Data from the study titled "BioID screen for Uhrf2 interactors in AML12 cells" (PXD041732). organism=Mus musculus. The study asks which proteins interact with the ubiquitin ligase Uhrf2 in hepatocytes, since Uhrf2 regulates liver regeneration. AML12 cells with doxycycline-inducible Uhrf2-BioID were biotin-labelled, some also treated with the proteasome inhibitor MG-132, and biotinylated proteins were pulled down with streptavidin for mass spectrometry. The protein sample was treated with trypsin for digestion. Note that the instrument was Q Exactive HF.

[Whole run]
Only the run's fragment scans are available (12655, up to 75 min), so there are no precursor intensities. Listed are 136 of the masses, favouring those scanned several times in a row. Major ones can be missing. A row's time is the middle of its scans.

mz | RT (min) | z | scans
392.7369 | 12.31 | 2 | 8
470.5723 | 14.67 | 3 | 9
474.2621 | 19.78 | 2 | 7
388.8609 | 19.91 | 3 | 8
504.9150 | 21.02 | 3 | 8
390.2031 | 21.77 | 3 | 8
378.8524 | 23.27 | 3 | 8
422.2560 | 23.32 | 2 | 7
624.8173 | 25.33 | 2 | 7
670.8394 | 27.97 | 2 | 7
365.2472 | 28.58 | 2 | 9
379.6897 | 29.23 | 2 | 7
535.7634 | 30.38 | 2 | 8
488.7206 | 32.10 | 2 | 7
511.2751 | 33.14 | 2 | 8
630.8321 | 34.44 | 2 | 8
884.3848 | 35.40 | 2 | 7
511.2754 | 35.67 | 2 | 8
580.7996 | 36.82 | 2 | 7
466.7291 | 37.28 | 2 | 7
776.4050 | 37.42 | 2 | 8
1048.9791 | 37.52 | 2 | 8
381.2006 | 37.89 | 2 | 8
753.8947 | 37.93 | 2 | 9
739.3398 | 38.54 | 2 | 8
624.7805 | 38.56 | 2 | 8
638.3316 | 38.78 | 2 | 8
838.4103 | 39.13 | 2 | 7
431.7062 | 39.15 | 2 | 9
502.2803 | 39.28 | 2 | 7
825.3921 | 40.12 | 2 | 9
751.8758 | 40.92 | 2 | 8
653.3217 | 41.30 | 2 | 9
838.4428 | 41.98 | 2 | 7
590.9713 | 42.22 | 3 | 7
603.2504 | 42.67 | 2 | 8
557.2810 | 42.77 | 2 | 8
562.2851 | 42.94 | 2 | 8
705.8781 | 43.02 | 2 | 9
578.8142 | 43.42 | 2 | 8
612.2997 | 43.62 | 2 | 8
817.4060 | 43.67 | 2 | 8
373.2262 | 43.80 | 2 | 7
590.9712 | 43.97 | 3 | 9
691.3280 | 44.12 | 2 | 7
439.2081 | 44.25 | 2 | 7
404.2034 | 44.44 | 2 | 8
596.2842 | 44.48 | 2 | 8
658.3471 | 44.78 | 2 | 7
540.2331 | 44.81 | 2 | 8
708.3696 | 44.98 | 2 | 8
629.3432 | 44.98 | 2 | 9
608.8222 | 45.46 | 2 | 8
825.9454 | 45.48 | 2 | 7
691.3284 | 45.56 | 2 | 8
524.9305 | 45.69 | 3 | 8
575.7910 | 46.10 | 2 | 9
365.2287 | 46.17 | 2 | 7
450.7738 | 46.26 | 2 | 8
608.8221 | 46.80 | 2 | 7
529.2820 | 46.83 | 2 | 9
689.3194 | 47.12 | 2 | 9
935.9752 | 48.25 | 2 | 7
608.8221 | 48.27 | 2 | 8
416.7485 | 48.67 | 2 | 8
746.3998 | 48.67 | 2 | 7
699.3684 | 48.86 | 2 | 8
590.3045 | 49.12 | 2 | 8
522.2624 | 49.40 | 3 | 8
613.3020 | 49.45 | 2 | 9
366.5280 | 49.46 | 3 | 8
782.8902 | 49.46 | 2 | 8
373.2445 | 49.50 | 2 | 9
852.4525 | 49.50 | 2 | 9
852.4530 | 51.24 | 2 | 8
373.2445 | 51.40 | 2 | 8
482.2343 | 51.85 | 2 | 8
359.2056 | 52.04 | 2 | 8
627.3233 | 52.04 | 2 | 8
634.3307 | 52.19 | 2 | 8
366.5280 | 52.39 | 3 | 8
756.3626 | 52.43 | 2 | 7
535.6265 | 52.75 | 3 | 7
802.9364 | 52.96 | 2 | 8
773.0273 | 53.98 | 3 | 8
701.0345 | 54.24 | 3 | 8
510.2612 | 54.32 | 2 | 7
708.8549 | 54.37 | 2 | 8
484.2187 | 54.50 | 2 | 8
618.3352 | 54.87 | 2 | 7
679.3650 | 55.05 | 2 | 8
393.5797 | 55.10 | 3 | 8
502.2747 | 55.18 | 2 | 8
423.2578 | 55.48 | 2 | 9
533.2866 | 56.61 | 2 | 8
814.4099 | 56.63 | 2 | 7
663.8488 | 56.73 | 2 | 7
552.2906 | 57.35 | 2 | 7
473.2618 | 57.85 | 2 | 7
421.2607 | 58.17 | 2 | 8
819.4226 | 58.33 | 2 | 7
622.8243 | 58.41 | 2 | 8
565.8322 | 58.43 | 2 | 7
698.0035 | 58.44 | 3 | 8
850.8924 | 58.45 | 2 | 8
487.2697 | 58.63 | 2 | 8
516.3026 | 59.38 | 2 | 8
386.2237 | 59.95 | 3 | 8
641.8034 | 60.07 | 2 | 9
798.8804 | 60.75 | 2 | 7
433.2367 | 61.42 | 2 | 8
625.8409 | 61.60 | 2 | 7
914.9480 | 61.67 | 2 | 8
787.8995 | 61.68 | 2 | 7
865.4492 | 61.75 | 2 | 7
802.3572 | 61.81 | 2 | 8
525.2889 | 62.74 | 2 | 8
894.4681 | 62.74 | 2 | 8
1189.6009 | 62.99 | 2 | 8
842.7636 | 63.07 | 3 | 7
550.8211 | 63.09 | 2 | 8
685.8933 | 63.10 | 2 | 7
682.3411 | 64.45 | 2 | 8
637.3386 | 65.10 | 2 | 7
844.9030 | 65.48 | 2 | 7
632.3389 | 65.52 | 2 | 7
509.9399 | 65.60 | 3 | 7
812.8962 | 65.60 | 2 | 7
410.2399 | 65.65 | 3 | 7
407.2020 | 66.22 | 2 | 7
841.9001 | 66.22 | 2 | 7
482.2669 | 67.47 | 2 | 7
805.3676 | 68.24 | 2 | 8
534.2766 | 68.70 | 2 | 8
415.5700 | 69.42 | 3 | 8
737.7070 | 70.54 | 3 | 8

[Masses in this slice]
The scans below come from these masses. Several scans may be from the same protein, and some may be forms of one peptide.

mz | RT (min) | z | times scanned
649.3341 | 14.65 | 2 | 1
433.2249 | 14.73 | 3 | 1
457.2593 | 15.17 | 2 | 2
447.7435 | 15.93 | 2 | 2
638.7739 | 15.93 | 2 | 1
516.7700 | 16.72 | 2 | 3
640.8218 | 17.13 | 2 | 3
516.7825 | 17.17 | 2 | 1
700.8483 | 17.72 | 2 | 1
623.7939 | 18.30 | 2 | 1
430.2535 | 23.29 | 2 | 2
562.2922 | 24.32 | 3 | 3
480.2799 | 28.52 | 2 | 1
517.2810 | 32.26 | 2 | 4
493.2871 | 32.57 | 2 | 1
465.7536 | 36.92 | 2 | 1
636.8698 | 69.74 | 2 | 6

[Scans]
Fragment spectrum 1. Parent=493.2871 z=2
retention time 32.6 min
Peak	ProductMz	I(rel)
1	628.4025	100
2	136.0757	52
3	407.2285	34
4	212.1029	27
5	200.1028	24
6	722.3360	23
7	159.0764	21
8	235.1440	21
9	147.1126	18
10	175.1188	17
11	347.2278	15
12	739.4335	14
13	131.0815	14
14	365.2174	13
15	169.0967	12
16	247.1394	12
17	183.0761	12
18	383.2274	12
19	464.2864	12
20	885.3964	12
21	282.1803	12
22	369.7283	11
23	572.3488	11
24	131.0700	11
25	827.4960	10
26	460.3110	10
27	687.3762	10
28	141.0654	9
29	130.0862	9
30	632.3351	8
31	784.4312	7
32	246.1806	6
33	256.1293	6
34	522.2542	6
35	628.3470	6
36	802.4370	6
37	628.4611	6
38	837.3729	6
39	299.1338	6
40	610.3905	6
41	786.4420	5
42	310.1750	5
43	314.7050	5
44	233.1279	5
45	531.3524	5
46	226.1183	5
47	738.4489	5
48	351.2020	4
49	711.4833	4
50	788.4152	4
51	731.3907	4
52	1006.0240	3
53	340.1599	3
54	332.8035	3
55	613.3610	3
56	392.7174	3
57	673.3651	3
Match: ASAQPALTVK [firm]
Ion assignments:
y1-NH3+ 130.0862
a2+ 131.0815
b2-H2O+ 141.0654
y1+ 147.1126
b2+ 159.0764
int(PA) 169.0967
int(AQ) 200.1028
b3-H2O+ 212.1029
int(QP) 226.1183
y2+ 246.1806
int(PAL) 282.1803
y6++ 314.7050
b4-H2O+ 340.1599
y3+ 347.2278
y7-H2O++ 369.7283
int(PALT) 383.2274
y4+ 460.3110
y5+ 531.3524
y6-H2O+ 610.3905
y6+ 628.4025
y7-H2O+ 738.4489
y7-NH3+ 739.4335
y8+ 827.4960

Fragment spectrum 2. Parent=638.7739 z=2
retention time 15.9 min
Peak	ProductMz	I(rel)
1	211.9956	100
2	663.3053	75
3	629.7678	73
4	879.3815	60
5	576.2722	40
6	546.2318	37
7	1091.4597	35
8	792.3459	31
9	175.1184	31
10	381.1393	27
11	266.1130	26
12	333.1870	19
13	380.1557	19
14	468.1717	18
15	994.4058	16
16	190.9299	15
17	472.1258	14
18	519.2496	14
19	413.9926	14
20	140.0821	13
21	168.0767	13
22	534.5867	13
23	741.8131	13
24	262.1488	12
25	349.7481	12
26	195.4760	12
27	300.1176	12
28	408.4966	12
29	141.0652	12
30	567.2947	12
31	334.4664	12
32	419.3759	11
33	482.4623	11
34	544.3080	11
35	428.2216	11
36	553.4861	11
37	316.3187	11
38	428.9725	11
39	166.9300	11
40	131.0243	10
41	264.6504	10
Match: QGPDSESGGEASR [firm]
Ion assignments:
b2-H2O+ 168.0767
y1+ 175.1184
y2+ 262.1488
b3-NH3+ 266.1130
int(PDS) 300.1176
y3+ 333.1870
b4-H2O+ 380.1557
b4-NH3+ 381.1393
b5-NH3+ 468.1717
y5+ 519.2496
y11++ 546.2318
y6+ 576.2722
precursor-H2O++ 629.7678
y7+ 663.3053
y8+ 792.3459
y9+ 879.3815
y10+ 994.4058
y11+ 1091.4597

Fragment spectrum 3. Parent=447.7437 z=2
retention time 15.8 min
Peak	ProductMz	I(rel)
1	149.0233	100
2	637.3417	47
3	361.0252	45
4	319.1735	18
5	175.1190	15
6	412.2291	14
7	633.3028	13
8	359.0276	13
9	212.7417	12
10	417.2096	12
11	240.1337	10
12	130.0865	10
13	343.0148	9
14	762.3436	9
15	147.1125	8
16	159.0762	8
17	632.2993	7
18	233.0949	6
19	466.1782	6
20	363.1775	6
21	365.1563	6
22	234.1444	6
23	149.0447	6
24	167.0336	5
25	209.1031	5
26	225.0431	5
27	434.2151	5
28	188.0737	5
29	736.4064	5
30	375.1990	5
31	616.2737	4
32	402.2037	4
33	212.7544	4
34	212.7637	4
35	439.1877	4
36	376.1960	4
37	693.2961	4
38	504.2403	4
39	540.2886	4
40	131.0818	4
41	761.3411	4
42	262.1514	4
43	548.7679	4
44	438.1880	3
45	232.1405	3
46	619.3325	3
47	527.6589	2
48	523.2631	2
Match: ASVPQHAGK [firm]
Ion assignments:
y1-NH3+ 130.0865
a2+ 131.0818
y1+ 147.1125
b2+ 159.0762
b3-H2O+ 240.1337
y6++ 319.1735
int(PQH) 363.1775
y4+ 412.2291
int(PQHA) 434.2151
y5-NH3+ 523.2631
y5+ 540.2886
y6+ 637.3417
y7+ 736.4064
Probable second peptide in the scan: MEQEAER, charge 2, m/z 446.70; its peaks: y1+ 175.1190, y3+ 375.1990, y4+ 504.2403, y5+ 632.2993, y6+ 761.3411

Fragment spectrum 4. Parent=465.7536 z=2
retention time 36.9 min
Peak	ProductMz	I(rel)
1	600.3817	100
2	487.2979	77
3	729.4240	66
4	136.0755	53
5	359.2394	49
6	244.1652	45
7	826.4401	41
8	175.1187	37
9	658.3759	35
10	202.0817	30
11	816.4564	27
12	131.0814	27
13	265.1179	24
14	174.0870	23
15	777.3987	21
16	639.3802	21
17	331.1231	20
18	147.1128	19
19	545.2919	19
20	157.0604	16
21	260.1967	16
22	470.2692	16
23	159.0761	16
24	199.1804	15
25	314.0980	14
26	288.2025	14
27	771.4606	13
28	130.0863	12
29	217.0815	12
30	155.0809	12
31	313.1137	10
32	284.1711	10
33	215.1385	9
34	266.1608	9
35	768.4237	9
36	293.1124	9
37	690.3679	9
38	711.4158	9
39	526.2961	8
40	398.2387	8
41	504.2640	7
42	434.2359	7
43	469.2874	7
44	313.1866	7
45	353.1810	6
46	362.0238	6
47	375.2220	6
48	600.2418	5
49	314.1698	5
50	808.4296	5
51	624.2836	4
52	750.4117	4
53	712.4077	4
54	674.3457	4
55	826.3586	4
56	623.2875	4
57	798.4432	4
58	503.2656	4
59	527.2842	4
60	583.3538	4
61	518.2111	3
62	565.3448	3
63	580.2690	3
Match: NSELQALR [firm]
Ion assignments:
a2+ 174.0870
y1+ 175.1187
b2+ 202.0817
int(SE) 217.0815
y2+ 288.2025
b3-H2O+ 313.1137
int(LQA) 313.1866
b3-NH3+ 314.0980
b3+ 331.1231
y3+ 359.2394
y4-H2O+ 469.2874
y4-NH3+ 470.2692
y4+ 487.2979
y5-NH3+ 583.3538
y5+ 600.3817
y6-H2O+ 711.4158
y6+ 729.4240
y7-H2O+ 798.4432
y7+ 816.4564

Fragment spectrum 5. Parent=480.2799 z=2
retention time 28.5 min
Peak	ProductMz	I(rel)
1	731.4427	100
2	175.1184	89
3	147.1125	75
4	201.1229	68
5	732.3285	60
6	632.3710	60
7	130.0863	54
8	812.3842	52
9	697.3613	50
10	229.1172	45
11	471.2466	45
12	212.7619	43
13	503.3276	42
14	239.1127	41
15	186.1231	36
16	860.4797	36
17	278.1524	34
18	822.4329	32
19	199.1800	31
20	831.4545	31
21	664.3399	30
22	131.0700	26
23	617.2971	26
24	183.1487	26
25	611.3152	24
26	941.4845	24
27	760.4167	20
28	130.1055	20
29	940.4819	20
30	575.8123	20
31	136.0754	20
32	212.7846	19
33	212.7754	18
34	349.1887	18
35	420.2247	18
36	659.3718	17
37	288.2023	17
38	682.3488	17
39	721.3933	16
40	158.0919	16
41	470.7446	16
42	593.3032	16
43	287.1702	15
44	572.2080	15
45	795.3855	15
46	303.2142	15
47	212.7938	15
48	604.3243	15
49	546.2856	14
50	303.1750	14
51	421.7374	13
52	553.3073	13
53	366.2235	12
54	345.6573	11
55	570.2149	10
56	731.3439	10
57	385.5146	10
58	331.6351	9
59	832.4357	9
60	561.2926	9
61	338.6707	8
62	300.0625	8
Match: VEVESLKR [firm]
Ion assignments:
y1-NH3+ 158.0919
y1+ 175.1184
a2+ 201.1229
b2+ 229.1172
y2+ 303.2142
y6++ 366.2235
y7-H2O++ 421.7374
y4+ 503.3276
y5+ 632.3710
y6+ 731.4427
y7+ 860.4797
Probable second peptide in the scan: HTSTLAAMK, charge 2, m/z 480.25; its peaks: y1+ 147.1125, b2+ 239.1127, y2+ 278.1524, y3+ 349.1887, y4+ 420.2247, b6+ 611.3152, b7+ 682.3488, y7+ 721.3933, y8+ 822.4329

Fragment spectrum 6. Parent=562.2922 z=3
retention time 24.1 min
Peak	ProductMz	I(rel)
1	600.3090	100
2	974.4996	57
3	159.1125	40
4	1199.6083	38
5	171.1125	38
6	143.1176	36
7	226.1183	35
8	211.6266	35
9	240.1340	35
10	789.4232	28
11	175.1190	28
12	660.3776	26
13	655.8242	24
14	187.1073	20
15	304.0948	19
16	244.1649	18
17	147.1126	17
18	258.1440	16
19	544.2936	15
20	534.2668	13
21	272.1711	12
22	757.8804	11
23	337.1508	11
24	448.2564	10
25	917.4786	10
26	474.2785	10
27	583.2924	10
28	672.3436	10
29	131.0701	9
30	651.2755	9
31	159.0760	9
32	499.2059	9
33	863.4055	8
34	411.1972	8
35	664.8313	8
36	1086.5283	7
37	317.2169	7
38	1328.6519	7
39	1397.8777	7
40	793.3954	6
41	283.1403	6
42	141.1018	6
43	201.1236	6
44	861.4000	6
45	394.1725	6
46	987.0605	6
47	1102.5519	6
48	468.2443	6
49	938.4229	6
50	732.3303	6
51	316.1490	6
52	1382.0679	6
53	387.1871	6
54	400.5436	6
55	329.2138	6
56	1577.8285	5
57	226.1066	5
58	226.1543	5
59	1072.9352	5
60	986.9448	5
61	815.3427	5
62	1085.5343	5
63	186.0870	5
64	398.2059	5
Match: VASVEPQGQEVSGNKR [firm]
Ion assignments:
a2+ 143.1176
int(AS) 159.0760
int(SV-CO) 159.1125
b2+ 171.1125
y1+ 175.1190
int(QG) 186.0870
int(SV) 187.1073
int(PQ) 226.1183
b3-H2O+ 240.1340
b3+ 258.1440
int(PQG) 283.1403
int(SVE) 316.1490
int(ASVE) 387.1871
int(PQGQ) 411.1972
b5-H2O+ 468.2443
y4+ 474.2785
y11++ 600.3090
y12-H2O++ 655.8242
y6+ 660.3776
y12++ 664.8313
y14++ 757.8804
y7+ 789.4232
y15++ 793.3954
y8+ 917.4786
y9+ 974.4996
y10-NH3+ 1085.5343
y10+ 1102.5519
y11+ 1199.6083
y12+ 1328.6519

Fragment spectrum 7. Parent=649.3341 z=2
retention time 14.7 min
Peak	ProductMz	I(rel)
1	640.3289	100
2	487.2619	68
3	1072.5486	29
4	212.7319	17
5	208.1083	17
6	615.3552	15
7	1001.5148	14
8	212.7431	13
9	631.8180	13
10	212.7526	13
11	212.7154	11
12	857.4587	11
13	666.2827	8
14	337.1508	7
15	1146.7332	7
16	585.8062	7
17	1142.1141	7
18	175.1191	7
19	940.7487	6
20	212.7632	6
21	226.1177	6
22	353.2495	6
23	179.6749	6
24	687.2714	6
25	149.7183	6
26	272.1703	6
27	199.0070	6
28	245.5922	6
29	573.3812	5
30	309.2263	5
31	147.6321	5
Match: QPAGSNQKPQSR [firm]
Ion assignments:
y1+ 175.1191
b2-H2O+ 208.1083
b2+ 226.1177
b4-NH3+ 337.1508
y4+ 487.2619
y5+ 615.3552
precursor-H2O++ 640.3289
b7-NH3+ 666.2827
y7+ 857.4587
y9+ 1001.5148
y10+ 1072.5486

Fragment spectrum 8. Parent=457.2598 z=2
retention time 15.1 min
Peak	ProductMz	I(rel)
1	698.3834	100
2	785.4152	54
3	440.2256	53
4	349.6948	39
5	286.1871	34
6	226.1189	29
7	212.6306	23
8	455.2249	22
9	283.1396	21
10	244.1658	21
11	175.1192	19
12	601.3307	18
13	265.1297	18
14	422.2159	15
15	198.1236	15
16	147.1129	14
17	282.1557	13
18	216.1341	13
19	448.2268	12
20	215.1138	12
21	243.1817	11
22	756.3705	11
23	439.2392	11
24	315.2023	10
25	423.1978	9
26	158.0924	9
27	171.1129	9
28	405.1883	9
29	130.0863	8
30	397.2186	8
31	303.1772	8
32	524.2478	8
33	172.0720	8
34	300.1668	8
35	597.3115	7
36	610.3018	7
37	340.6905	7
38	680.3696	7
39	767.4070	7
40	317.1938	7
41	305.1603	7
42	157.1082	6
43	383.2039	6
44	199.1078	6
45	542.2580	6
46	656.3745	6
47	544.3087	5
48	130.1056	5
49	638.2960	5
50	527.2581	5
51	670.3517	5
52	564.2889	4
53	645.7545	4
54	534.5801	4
Match: KSPGTQAPK [firm]
Ion assignments:
y1-NH3+ 130.0863
y1+ 147.1129
b2-H2O+ 198.1236
b2-NH3+ 199.1078
b2+ 216.1341
y2+ 244.1658
y3+ 315.2023
y7-H2O++ 340.6905
y7++ 349.6948
int(PGTQA) 455.2249
y5+ 544.3087
y6+ 601.3307
b7+ 670.3517
y7-H2O+ 680.3696
y7+ 698.3834
b8+ 767.4070
y8+ 785.4152

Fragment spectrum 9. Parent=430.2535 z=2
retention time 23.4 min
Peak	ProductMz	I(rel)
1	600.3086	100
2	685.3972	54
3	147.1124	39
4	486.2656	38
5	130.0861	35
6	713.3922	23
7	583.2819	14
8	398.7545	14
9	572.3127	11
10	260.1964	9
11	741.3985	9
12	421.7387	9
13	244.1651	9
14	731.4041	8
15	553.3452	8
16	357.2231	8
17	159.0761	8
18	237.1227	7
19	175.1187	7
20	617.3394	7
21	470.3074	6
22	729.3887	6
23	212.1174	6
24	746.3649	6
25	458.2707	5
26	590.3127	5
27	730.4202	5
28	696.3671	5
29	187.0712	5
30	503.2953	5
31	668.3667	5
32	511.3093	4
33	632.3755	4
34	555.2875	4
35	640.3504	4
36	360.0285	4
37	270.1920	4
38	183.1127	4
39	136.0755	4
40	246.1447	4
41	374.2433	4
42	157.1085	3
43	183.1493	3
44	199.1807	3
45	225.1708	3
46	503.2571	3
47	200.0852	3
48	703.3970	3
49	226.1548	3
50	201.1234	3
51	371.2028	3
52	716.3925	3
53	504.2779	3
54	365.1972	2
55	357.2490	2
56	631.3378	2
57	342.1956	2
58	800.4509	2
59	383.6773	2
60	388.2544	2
Match: RTVENIK [good]
Ion assignments:
y1-NH3+ 130.0861
y1+ 147.1124
int(TV-H2O) 183.1127
int(TV) 201.1234
y2+ 260.1964
b3+ 357.2231
y3+ 374.2433
precursor-NH3++ 421.7387
a4+ 458.2707
b4+ 486.2656
a5+ 572.3127
b5-NH3+ 583.2819
b5+ 600.3086
a6+ 685.3972
b6-NH3+ 696.3671
y6+ 703.3970
b6+ 713.3922

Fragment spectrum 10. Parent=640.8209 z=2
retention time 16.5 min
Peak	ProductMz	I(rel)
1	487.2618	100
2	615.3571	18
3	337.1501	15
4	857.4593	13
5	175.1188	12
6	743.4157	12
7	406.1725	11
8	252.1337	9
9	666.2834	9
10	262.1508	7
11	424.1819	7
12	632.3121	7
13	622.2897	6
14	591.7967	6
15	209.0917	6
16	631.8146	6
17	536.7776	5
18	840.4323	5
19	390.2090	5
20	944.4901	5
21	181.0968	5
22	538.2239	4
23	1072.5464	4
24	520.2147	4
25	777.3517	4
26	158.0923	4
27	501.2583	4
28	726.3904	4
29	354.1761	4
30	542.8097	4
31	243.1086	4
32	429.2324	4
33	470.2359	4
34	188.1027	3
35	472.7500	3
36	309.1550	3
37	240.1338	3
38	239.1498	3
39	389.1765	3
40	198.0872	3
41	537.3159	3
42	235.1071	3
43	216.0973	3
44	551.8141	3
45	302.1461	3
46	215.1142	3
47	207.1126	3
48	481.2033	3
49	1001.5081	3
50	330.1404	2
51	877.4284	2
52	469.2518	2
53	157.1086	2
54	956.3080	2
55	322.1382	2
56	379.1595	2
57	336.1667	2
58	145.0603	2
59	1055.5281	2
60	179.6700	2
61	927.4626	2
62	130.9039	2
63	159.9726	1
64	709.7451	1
Against scan 7, the neutral mass is about 17.03 Da lighter. Recurring here: scan 7's y1+, y4+, y5+, y7+, y9+ and y10+. Shifted by that mass: scan 7's b2+ to 209.0917.
Match: [Gln->pyro-Glu]-QPAGSNQKPQSR [firm]
Ion assignments:
int(GS) 145.0603
y1-H2O+ 157.1086
y1-NH3+ 158.0923
y1+ 175.1188
a2+ 181.0968
int(QS-CO) 188.1027
int(QS-H2O) 198.0872
b2+ 209.0917
int(NQ-CO) 215.1142
int(QS) 216.0973
int(NQ) 243.1086
a3+ 252.1337
y2+ 262.1508
a4+ 309.1550
int(SNQ) 330.1404
b4+ 337.1501
b8-NH3++ 389.1765
y3+ 390.2090
b5-H2O+ 406.1725
b5+ 424.1819
y7++ 429.2324
y4-H2O+ 469.2518
y4-NH3+ 470.2359
y8++ 472.7500
y4+ 487.2618
y9++ 501.2583
b6-H2O+ 520.2147
y10++ 536.7776
b6+ 538.2239
y5+ 615.3571
precursor-H2O++ 631.8146
precursor-NH3++ 632.3121
b7+ 666.2834
y6-NH3+ 726.3904
y6+ 743.4157
b8-NH3+ 777.3517
y7-NH3+ 840.4323
y7+ 857.4593
y8-NH3+ 927.4626
y8+ 944.4901
y9+ 1001.5081
y10-NH3+ 1055.5281
y10+ 1072.5464

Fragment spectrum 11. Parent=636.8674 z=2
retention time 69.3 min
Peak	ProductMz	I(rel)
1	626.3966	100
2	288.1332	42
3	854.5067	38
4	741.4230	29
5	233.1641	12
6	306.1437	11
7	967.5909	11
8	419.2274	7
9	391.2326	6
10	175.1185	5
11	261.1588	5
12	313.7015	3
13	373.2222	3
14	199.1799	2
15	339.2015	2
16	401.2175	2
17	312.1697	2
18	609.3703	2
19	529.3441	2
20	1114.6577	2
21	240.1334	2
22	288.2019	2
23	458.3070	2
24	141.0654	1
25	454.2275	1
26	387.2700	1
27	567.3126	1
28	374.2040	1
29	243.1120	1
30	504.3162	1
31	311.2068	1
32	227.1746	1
Match: no confident match

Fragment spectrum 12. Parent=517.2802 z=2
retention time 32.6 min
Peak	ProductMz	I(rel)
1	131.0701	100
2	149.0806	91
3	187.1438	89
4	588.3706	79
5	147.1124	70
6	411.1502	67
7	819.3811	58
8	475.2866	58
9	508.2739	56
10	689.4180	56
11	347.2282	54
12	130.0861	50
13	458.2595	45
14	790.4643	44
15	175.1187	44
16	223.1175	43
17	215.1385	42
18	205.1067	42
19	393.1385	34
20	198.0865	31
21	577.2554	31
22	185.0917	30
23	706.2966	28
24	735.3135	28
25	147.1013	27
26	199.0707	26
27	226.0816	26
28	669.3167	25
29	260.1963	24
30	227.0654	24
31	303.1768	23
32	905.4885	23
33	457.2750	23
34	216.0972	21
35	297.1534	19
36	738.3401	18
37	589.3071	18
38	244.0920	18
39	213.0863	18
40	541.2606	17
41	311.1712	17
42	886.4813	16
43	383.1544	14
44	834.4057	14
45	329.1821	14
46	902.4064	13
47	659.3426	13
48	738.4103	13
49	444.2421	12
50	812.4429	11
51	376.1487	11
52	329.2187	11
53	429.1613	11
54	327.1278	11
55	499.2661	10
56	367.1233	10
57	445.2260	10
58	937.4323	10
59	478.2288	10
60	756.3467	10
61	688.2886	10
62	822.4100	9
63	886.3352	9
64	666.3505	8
Match: QDTTIQSLK [firm]
Ion assignments:
y1-NH3+ 130.0861
y1+ 147.1124
int(TI-CO) 187.1438
int(TI) 215.1385
a2+ 216.0972
b2-H2O+ 226.0816
b2-NH3+ 227.0654
b2+ 244.0920
y2+ 260.1963
int(IQS-H2O) 311.1712
b3-H2O+ 327.1278
int(IQS) 329.1821
y3-H2O+ 329.2187
y3+ 347.2282
b4-NH3+ 429.1613
y8-H2O++ 444.2421
y4-H2O+ 457.2750
y4-NH3+ 458.2595
y4+ 475.2866
precursor-H2O++ 508.2739
b5-H2O+ 541.2606
y5+ 588.3706
b6-H2O+ 669.3167
y6+ 689.4180
b7-H2O+ 756.3467
y7+ 790.4643
y8+ 905.4885

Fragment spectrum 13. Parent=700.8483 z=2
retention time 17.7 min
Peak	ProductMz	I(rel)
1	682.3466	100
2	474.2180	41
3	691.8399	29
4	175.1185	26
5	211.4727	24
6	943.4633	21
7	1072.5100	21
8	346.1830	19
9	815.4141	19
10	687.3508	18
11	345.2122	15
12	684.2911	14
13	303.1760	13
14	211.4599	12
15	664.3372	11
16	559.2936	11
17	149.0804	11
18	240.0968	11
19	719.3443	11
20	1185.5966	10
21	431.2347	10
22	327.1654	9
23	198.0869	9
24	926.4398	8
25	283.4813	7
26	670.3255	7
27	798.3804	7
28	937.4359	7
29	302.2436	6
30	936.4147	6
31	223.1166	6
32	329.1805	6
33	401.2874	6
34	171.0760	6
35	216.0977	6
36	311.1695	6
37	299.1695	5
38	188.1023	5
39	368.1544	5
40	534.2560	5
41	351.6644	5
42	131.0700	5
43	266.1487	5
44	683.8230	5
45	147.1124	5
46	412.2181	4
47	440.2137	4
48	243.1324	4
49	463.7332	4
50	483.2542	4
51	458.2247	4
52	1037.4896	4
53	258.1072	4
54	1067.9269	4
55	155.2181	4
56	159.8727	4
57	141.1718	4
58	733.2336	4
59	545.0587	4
Match: QSLEQQQQQQR [firm]
Ion assignments:
y1+ 175.1185
a2+ 188.1023
b2-H2O+ 198.0869
b2+ 216.0977
y2+ 303.1760
b3-H2O+ 311.1695
b3+ 329.1805
y3+ 431.2347
b4-H2O+ 440.2137
b4+ 458.2247
y4+ 559.2936
y5-NH3+ 670.3255
y5+ 687.3508
precursor-H2O++ 691.8399
y6-NH3+ 798.3804
y6+ 815.4141
y7-NH3+ 926.4398
y7+ 943.4633
y8+ 1072.5100
y9+ 1185.5966

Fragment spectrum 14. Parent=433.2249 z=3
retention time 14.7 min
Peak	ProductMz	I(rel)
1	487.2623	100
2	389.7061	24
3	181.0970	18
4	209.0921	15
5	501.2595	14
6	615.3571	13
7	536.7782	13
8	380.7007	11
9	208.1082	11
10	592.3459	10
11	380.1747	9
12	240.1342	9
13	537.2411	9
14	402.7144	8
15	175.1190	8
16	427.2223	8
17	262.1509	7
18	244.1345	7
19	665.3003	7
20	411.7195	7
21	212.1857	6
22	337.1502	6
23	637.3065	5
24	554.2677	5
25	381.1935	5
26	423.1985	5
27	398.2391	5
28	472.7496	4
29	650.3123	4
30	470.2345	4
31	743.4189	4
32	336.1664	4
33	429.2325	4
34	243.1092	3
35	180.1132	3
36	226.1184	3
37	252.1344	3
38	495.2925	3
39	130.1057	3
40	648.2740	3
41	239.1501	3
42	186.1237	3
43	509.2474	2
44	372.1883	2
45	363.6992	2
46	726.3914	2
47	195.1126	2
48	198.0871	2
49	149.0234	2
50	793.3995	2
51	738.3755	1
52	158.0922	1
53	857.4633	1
Same neutral mass as scan 7, in a different charge state and at about the same time. The peaks in common include scan 7's b2+, y1+, y4+, y5+ and y7+.
Match: QPAGSNQKPQSR [firm]
Ion assignments:
y1-NH3+ 158.0922
y1+ 175.1190
b2-H2O+ 208.1082
b2-NH3+ 209.0921
b2+ 226.1184
int(NQ) 243.1092
y4++ 244.1345
y2+ 262.1509
b4-H2O+ 336.1664
b4-NH3+ 337.1502
y6-NH3++ 363.6992
b5-H2O+ 423.1985
precursor-H2O+++ 427.2223
y7++ 429.2325
y4-NH3+ 470.2345
y8++ 472.7496
y4+ 487.2623
y9++ 501.2595
y10++ 536.7782
b6-H2O+ 537.2411
y5+ 615.3571
b7-H2O+ 665.3003
y6-NH3+ 726.3914
y6+ 743.4189
b8-H2O+ 793.3995
y7+ 857.4633

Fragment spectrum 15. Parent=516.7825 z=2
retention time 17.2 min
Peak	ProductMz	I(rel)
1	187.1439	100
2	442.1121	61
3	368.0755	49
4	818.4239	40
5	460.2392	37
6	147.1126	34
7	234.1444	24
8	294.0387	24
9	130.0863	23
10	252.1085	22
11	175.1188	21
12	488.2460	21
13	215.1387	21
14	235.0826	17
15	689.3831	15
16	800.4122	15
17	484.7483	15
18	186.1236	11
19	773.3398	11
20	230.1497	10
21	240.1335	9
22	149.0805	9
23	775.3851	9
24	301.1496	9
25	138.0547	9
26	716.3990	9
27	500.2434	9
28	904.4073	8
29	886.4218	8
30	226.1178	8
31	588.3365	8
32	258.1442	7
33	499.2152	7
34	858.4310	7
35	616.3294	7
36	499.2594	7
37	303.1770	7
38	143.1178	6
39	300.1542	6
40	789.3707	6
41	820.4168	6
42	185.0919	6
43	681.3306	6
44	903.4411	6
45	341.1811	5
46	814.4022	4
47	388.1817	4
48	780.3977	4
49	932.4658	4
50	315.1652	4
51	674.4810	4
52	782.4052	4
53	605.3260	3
Match: TLETKPESK [firm]
Ion assignments:
y1-NH3+ 130.0863
y1+ 147.1126
a2+ 187.1439
b2+ 215.1387
int(TK) 230.1497
y2+ 234.1444
y4+ 460.2392
y5+ 588.3365
y6+ 689.3831
y7-H2O+ 800.4122
y7+ 818.4239

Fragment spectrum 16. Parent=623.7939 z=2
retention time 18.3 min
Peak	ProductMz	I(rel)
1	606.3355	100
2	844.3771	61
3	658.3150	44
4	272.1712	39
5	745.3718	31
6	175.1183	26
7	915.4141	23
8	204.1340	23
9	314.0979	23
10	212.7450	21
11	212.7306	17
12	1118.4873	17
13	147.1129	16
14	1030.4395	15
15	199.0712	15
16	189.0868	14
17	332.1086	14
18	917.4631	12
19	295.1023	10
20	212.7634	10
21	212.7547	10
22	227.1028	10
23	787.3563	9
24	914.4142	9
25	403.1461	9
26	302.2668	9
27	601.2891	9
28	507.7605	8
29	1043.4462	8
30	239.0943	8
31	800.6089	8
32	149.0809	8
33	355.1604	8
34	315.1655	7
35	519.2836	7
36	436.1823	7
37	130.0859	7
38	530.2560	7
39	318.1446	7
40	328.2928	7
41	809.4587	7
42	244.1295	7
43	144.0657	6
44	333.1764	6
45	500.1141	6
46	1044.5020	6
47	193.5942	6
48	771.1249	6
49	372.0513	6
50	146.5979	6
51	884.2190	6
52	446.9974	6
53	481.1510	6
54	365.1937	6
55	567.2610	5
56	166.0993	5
Match: KDEEPESVEGK [firm]
Ion assignments:
y1-NH3+ 130.0859
y1+ 147.1129
y2+ 204.1340
b2-NH3+ 227.1028
b2+ 244.1295
y3-H2O+ 315.1655
y3+ 333.1764
b3-H2O+ 355.1604
y5+ 519.2836
y7+ 745.3718
b8+ 914.4142
b9+ 1043.4462
y10+ 1118.4873
Probable second peptide in the scan: DTDAGEGAEEPR, charge 2, m/z 623.76; its peaks: y1+ 175.1183, y2+ 272.1712, b3+ 332.1086, b4+ 403.1461, y4+ 530.2560, y6+ 658.3150, y7+ 787.3563, y8+ 844.3771, y9+ 915.4141, y10+ 1030.4395

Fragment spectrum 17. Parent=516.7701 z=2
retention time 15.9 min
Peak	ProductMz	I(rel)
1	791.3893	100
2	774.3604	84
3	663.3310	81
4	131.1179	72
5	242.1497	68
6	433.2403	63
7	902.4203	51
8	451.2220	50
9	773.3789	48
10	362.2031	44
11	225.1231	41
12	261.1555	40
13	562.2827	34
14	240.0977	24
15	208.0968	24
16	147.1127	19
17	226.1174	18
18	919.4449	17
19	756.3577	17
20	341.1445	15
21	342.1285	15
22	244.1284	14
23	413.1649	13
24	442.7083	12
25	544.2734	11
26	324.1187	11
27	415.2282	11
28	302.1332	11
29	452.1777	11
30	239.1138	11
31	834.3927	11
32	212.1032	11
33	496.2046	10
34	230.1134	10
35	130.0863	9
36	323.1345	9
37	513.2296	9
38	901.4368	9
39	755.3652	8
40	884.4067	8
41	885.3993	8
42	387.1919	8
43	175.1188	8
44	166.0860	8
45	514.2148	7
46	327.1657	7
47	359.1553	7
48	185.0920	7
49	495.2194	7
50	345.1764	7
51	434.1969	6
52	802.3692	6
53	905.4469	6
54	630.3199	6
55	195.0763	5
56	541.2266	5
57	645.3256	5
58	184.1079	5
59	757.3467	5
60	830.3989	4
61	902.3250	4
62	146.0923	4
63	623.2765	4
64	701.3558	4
Match: IQQTEATNK [firm]
Ion assignments:
y1-NH3+ 130.0863
y1+ 147.1127
int(QT-H2O) 212.1032
b2-NH3+ 225.1231
int(QT) 230.1134
b2+ 242.1497
y2-NH3+ 244.1284
y2+ 261.1555
int(TEA) 302.1332
int(QTE-H2O) 341.1445
y3-NH3+ 345.1764
int(QTE) 359.1553
y3+ 362.2031
y7-H2O++ 387.1919
y4-H2O+ 415.2282
y4+ 433.2403
y8-H2O++ 451.2220
y5-H2O+ 544.2734
y5+ 562.2827
y6-H2O+ 645.3256
y6+ 663.3310
y7-H2O+ 773.3789
y7-NH3+ 774.3604
y7+ 791.3893
y8-H2O+ 901.4368
y8-NH3+ 902.4203
y8+ 919.4449

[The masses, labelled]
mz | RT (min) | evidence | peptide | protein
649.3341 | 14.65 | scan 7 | QPAGSNQKPQSR | Nolc1
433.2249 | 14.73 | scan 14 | QPAGSNQKPQSR | Nolc1
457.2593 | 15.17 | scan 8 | KSPGTQAPK | Nolc1
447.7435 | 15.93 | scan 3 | ASVPQHAGK | Nolc1
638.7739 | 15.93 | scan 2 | QGPDSESGGEASR | Trim24
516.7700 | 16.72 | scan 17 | IQQTEATNK | Pde4dip
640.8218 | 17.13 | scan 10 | [Gln->pyro-Glu]-QPAGSNQKPQSR | Nolc1
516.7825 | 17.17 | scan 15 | TLETKPESK | Ubr5 (or a close relative)
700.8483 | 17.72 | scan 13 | QSLEQQQQQQR | Znf609
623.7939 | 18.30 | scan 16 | KDEEPESVEGK | Znf609
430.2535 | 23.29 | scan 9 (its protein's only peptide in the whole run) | RTVENIK | Dync1h1 (rests on one peptide)
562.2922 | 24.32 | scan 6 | VASVEPQGQEVSGNKR | Pde4dip
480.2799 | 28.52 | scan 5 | VEVESLKR | Pde4dip (or a close relative)
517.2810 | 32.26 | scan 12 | QDTTIQSLK | Pde4dip
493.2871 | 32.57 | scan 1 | ASAQPALTVK | Uncharacterized protein C19orf47 homolog (G5E8E3)
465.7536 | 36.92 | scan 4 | NSELQALR | Pde4dip
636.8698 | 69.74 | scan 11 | not assigned | -

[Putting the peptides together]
- Scans 3, 7, 8, 10 and 14: 3 peptides of Nucleolar and coiled-body phosphoprotein 1 (Nolc1, E9Q5C9). These scans cover residues 115-123, 311-319 and 414-425 of its 702 residues.
- Scans 4, 5, 6, 12 and 17: 5 peptides of Myomegalin (Pde4dip, Q80YT7). These scans cover residues 53-60, 248-256, 279-287, 674-681 and 843-858 of its 2224 residues. 1 of the peptides could also come from a close relative.
- Scans 13 and 16: 2 peptides of Zinc finger protein 609 (Znf609, Q8BZ47). These scans cover residues 927-937 and 1011-1021 of its 1413 residues.